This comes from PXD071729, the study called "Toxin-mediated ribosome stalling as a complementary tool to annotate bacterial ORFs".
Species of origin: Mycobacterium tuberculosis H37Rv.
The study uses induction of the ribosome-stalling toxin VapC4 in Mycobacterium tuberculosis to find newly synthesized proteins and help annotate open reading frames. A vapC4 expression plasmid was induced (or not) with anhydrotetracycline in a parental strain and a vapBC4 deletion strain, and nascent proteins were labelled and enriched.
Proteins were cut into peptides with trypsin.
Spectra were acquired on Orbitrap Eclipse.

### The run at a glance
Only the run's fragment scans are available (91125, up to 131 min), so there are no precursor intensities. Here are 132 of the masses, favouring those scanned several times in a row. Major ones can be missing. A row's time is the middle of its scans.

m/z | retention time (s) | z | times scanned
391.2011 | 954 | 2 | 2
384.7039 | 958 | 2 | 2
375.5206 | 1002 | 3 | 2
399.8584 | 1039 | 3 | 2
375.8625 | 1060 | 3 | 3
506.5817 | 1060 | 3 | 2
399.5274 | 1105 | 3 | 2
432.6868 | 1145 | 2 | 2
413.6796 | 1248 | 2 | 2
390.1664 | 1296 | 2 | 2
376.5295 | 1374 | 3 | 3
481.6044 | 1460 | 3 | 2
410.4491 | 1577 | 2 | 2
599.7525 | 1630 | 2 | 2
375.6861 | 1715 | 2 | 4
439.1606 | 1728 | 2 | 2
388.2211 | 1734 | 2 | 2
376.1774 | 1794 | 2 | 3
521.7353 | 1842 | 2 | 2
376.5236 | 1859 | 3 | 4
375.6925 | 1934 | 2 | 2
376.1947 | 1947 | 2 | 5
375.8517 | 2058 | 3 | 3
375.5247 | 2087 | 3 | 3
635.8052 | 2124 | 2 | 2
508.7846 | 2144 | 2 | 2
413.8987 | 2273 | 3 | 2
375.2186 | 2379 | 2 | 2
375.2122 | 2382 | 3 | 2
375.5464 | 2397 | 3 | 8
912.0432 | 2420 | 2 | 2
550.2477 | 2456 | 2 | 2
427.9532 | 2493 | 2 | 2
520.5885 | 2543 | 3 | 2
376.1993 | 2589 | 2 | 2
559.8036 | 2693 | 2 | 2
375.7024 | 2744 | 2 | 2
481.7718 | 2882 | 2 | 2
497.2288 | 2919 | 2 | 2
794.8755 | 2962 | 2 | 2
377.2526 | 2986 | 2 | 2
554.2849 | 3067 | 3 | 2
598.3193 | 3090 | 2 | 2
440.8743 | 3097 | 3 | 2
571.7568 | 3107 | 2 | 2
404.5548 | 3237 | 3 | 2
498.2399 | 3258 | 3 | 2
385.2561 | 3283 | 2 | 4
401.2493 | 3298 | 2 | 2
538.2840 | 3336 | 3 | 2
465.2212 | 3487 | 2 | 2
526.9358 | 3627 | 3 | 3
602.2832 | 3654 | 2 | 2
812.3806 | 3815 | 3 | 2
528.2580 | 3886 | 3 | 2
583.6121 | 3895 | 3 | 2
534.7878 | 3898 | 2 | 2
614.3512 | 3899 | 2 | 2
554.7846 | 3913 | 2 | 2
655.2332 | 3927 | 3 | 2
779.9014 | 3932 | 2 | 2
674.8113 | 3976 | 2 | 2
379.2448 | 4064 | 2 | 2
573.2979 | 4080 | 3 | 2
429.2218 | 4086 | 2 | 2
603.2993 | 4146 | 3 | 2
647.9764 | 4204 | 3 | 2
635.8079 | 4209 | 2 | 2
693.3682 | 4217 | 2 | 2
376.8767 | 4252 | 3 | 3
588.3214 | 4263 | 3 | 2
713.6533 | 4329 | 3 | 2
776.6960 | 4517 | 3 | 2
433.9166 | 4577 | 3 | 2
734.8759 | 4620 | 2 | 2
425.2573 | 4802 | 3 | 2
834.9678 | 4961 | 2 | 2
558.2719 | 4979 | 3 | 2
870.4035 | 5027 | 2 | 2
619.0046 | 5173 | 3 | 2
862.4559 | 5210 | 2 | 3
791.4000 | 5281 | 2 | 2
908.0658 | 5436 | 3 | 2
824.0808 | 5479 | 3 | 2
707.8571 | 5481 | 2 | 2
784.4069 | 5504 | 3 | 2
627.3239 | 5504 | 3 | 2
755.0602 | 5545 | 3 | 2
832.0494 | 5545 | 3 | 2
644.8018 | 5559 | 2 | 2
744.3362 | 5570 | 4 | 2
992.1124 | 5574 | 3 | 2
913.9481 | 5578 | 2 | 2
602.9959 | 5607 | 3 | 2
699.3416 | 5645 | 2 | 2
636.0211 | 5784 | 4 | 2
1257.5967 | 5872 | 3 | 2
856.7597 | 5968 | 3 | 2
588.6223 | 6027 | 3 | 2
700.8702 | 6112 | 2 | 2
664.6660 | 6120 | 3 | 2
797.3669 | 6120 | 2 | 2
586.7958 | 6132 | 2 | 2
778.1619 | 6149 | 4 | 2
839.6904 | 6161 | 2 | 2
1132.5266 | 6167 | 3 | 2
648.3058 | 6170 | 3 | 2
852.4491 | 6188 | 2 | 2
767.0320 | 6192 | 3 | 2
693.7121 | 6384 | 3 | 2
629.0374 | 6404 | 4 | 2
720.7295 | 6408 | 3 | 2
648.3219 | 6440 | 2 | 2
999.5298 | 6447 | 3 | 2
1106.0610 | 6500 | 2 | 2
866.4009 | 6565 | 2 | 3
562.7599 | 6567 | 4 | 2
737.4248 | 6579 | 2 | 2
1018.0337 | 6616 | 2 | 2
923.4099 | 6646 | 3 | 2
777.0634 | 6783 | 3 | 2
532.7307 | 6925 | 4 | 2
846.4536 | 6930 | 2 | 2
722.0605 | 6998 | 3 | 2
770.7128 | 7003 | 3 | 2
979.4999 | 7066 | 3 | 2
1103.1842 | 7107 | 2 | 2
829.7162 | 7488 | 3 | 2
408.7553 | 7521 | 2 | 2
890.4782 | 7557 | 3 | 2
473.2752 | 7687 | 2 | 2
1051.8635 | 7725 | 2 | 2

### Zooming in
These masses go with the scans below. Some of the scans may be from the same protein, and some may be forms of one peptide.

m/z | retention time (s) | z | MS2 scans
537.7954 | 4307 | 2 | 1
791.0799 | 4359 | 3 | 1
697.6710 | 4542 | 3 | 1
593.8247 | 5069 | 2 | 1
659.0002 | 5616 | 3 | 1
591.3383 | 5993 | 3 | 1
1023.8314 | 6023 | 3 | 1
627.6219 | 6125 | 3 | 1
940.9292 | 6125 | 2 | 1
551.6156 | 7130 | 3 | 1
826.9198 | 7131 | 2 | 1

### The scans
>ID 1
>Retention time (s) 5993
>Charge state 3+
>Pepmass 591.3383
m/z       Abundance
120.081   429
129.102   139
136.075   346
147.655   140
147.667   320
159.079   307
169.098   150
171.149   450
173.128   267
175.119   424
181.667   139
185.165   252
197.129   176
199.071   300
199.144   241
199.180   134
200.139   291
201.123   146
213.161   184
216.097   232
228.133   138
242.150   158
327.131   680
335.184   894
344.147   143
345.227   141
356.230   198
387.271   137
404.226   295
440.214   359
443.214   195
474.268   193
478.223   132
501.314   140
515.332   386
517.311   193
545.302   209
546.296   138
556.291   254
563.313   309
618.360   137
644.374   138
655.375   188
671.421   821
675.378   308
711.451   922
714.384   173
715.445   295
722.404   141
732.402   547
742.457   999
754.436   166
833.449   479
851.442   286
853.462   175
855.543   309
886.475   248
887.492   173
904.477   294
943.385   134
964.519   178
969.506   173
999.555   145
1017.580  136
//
Leading candidate: VVIIDDVLATGGTIGATR at M+1 (99%)
Explained peaks:
171.149: a2
175.119: y1
199.144: b2
216.097: internal TGG
242.150: internal IGA
344.147: internal IDD
404.226: y4
443.214: internal IDDV
517.311: y5
618.360: y6
655.375: b6
675.378: y7
714.384: y8-H2O
732.402: y8
754.436: b7
833.449: y9
886.475: y10-H2O
999.555: y11-H2O
1017.580: y11

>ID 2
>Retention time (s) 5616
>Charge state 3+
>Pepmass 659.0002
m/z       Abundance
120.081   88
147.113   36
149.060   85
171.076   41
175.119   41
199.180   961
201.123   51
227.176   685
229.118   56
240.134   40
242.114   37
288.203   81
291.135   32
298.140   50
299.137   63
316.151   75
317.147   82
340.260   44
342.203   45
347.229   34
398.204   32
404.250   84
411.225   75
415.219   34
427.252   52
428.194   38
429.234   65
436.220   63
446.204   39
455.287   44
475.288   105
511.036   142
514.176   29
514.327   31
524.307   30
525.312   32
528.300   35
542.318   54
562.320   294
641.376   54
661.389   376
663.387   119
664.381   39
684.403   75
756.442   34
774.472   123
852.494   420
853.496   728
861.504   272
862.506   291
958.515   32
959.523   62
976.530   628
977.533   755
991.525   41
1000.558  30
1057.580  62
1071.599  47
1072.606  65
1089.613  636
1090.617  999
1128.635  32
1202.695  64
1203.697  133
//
Leading candidate: no peptide assigned

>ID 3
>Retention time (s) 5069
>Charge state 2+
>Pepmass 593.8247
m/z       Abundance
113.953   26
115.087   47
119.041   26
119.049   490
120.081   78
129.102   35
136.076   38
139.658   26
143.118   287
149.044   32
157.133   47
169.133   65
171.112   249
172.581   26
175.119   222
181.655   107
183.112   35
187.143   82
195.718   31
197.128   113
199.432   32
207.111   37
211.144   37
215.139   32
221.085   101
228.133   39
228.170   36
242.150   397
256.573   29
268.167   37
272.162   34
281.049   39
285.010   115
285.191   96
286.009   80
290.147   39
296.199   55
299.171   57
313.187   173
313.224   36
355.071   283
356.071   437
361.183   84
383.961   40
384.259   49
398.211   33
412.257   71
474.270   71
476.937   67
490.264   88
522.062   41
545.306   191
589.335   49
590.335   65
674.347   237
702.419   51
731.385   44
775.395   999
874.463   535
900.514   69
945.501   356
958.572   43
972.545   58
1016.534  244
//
Leading candidate: GLAAVTEALADR (99%)
Explained peaks:
143.118: a2
171.112: b2
175.119: y1
242.150: b3
272.162: internal AVT
285.191: a4
290.147: y2
313.187: b4
361.183: y3
384.259: a5
412.257: b5
474.270: y4
545.306: y5
674.347: y6
775.395: y7
874.463: y8
945.501: y9
1016.534: y10

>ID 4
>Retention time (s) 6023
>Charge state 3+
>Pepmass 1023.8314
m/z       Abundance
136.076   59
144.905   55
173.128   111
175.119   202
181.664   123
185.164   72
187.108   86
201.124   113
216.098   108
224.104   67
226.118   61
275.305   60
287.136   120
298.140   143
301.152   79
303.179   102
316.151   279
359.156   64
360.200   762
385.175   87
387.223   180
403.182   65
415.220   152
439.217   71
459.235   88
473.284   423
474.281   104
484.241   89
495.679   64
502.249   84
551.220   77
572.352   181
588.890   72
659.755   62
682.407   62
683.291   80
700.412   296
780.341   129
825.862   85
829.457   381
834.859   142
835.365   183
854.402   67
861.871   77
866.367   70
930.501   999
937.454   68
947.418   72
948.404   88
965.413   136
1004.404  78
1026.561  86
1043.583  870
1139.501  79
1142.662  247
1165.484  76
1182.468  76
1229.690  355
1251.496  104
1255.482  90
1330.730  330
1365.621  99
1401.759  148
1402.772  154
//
Leading candidate: VTDVSYDGQGC(+57.02)SISQAATSVLTEQVIGQR (99%)
Explained peaks:
136.076: Imm-Y
173.128: a2
175.119: y1
187.108: internal VS
201.124: b2
216.098: internal SQ
287.136: internal SQA
298.140: b3-H2O
303.179: y2
316.151: b3
359.156: internal TEQ
360.200: y3
387.223: a4
403.182: internal TDVS
415.220: b4
473.284: y4
484.241: b5-H2O
502.249: b5
572.352: y5
700.412: y6
780.341: b7
829.457: y7
930.501: y8
947.418: b9-H2O
948.404: b9-NH3
965.413: b9
1026.561: y9-NH3
1043.583: y9
1142.662: y10
1182.468: b11
1229.690: y11
1251.496: b12-H2O
1330.730: y12
1401.759: y13
1402.772: y13 M+1

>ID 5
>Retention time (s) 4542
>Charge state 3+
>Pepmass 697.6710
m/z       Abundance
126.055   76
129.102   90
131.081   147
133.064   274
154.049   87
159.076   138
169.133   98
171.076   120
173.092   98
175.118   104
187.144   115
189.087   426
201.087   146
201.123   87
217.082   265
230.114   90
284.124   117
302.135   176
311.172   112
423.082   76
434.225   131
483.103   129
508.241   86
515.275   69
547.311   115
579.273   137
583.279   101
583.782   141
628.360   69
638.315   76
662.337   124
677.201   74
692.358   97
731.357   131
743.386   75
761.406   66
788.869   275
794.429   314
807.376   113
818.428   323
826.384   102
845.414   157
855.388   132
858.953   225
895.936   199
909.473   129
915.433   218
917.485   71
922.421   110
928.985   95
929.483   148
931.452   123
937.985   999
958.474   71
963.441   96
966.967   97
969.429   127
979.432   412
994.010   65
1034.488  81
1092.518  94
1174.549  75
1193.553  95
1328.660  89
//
Leading candidate: SAAATLDWLQAHGHDDQVR (99%)
Explained peaks:
131.081: a2
159.076: b2
175.118: y1
230.114: b3
515.275: b6
638.315: y11²⁺
731.357: y12²⁺
788.869: y13²⁺
826.384: y7
845.414: y14²⁺
895.936: y15²⁺
929.483: b9
931.452: y16²⁺
958.474: y17-NH3²⁺
963.441: y8
966.967: y17²⁺
1034.488: y9
Probable co-eluting peptide: SEGTEFRPGVNVGVDISAEK (3+, m/z 697.68): b2 217.082, y4 434.225, y5 547.311, y6 662.337, y7 761.406, y8 818.428, b11 1174.549

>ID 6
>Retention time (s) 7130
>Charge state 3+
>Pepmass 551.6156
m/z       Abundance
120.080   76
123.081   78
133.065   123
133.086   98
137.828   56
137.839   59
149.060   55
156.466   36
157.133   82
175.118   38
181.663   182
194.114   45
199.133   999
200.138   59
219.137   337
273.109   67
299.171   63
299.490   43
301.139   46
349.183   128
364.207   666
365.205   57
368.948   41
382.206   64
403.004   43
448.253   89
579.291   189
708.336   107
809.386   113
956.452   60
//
Leading candidate: ALNIVDAFTEMVSSR (99%)
Explained peaks:
120.080: Imm-F
157.133: a2
175.118: y1
299.171: b3
349.183: y3
448.253: y4
579.291: y5
708.336: y6
809.386: y7
956.452: y8

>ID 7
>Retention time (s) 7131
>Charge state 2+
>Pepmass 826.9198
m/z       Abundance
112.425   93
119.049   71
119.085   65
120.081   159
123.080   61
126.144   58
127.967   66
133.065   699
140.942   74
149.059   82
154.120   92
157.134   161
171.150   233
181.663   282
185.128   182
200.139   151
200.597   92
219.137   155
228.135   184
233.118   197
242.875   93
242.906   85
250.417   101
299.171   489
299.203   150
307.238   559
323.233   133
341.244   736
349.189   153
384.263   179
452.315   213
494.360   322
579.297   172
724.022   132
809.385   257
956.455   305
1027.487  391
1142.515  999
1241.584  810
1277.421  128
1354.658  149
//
Same neutral mass as scan 6, at another charge and at about the same time. The peaks in common include that scan's b3, y3, y5, y7 and y8.
Leading candidate: ALNIVDAFTEMVSSR (99%)
Explained peaks:
120.081: Imm-F
157.134: a2
185.128: b2
200.139: internal LN-CO
228.135: internal LN
299.171: b3
349.189: y3
579.297: y5
809.385: y7
956.455: y8
1027.487: y9
1142.515: y10
1241.584: y11
1354.658: y12

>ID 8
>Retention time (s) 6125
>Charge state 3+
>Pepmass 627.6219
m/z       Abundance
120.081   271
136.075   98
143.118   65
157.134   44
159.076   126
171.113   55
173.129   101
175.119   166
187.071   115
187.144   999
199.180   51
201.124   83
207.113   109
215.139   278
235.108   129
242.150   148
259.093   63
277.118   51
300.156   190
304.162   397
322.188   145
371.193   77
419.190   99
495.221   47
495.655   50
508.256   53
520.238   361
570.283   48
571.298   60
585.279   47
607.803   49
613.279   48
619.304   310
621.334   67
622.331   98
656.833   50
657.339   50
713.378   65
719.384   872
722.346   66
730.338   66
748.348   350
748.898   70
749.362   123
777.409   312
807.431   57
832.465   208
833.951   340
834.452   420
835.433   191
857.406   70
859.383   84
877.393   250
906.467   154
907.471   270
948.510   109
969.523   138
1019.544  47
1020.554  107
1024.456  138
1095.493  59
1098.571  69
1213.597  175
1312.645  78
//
Leading candidate: DALAQASEAFEEVTDER (99%)
Explained peaks:
120.081: Imm-F
159.076: a2
175.119: y1
187.071: b2
300.156: b3
304.162: y2
371.193: b4
419.190: y3
520.238: y4
570.283: b6
619.304: y5
730.338: y6-H2O
748.348: y6
857.406: b9
859.383: y7-H2O
877.393: y7
1024.456: y8
1095.493: y9
Probable co-eluting peptide: TLLGALVDEHLPGVQYR (3+, m/z 627.68): b2 215.139, y5 622.331, y6 719.384, y7 832.465, y8 969.523, y9 1098.571, y10 1213.597

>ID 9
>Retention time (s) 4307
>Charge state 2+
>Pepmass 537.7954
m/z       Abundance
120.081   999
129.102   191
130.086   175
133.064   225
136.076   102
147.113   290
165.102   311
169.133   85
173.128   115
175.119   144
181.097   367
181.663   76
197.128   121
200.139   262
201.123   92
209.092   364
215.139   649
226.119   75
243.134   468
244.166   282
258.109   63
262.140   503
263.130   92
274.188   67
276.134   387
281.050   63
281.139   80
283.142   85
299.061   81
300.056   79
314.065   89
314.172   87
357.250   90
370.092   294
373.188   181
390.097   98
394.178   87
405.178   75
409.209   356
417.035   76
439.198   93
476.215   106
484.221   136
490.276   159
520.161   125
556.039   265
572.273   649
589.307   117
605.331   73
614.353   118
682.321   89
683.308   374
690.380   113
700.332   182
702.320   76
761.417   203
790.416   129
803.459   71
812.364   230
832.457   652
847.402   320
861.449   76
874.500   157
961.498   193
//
Leading candidate: LEAFEQLPK (99%)
Explained peaks:
120.081: Imm-F
129.102: y1-H2O
130.086: y1-NH3
147.113: y1
215.139: a2
243.134: b2
244.166: y2
314.172: b3
357.250: y3
405.178: internal FEQ
476.215: internal AFEQ
572.273: b5-H2O
614.353: y5
700.332: b6-H2O
761.417: y6
832.457: y7
961.498: y8

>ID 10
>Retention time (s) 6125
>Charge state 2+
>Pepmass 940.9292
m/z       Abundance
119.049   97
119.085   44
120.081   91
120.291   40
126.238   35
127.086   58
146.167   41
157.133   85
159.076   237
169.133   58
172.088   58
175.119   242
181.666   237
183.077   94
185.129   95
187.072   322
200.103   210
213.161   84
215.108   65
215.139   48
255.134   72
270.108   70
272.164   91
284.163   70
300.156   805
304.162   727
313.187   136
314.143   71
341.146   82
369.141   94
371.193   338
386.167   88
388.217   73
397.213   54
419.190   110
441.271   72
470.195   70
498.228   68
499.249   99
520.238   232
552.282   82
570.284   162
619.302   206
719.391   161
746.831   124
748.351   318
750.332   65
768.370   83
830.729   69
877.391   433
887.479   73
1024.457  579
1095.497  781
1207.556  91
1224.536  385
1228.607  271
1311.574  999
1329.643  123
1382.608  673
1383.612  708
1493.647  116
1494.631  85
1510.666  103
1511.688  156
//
The same neutral mass as scan 8, at another charge and at about the same time. Shared peaks include scan 8's y2, y3, y4, y5, y6, y7, y8 and y9.
Leading candidate: DALAQASEAFEEVTDER (99%)
Explained peaks:
120.081: Imm-F
157.133: internal AL-CO
159.076: a2
175.119: y1
185.129: internal AL
187.072: b2
200.103: internal AQ
272.164: a3
300.156: b3
304.162: y2
313.187: internal LAQ
371.193: b4
419.190: y3
499.249: b5
520.238: y4
552.282: b6-H2O
570.284: b6
619.302: y5
746.831: y13-H2O²⁺
748.351: y6
877.391: y7
1024.457: y8
1095.497: y9
1224.536: y10
1311.574: y11
1382.608: y12
1383.612: y12 M+1
1493.647: y13-NH3
1510.666: y13

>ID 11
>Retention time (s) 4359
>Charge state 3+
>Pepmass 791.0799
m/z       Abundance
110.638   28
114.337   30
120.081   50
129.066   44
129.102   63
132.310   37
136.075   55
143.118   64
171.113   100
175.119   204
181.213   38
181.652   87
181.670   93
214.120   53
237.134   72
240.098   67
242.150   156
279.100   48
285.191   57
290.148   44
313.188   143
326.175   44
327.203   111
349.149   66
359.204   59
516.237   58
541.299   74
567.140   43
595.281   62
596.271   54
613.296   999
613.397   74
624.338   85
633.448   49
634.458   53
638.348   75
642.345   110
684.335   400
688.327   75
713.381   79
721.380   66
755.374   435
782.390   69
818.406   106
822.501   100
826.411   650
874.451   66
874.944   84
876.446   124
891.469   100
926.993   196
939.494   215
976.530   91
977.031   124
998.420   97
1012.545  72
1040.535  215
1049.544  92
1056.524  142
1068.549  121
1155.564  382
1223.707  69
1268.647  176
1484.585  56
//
Leading candidate: GLAAVTEALADRASGADLVAGVDAR at M+2 (60%)
Explained peaks:
143.118: a2
171.113: b2
175.119: y1
242.150: b3
285.191: a4
313.188: b4
624.338: b7-H2O
642.345: b7
713.381: b8
891.469: b19²⁺
926.993: b20²⁺

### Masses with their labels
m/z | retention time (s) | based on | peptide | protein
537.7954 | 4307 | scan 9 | LEAFEQLPK | Acetyltransferase (O53594)
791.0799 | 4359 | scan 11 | GLAAVTEALADRASGADLVAGVDAR at M+2 (uncertain) | apt, if the peptide is right
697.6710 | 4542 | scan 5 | SAAATLDWLQAHGHDDQVR | Conserved protein (O06396)
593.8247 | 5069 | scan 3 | GLAAVTEALADR | apt
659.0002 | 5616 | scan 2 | no label | -
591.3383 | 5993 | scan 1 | VVIIDDVLATGGTIGATR at M+1 | apt
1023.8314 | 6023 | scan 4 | VTDVSYDGQGC(+57.02)SISQAATSVLTEQVIGQR | Possible nitrogen fixation related protein (O53156)
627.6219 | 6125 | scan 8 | DALAQASEAFEEVTDER | Possible nitrogen fixation related protein (O53156)
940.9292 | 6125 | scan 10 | DALAQASEAFEEVTDER | Possible nitrogen fixation related protein (O53156)
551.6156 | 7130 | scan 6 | ALNIVDAFTEMVSSR | Possible nitrogen fixation related protein (O53156)
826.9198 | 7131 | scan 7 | ALNIVDAFTEMVSSR | Possible nitrogen fixation related protein (O53156)

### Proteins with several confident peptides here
- Scans 1 and 3: 2 peptides of Adenine phosphoribosyltransferase (apt, P9WQ07). These scans cover residues 75-86 and 156-173 of its 212 residues. Scan 11 may belong here too.
- Scans 4, 6, 7, 8 and 10: 3 peptides of Possible nitrogen fixation related protein (Rv1465, O53156). These scans cover residues 57-85, 89-103 and 141-157 of its 162 residues.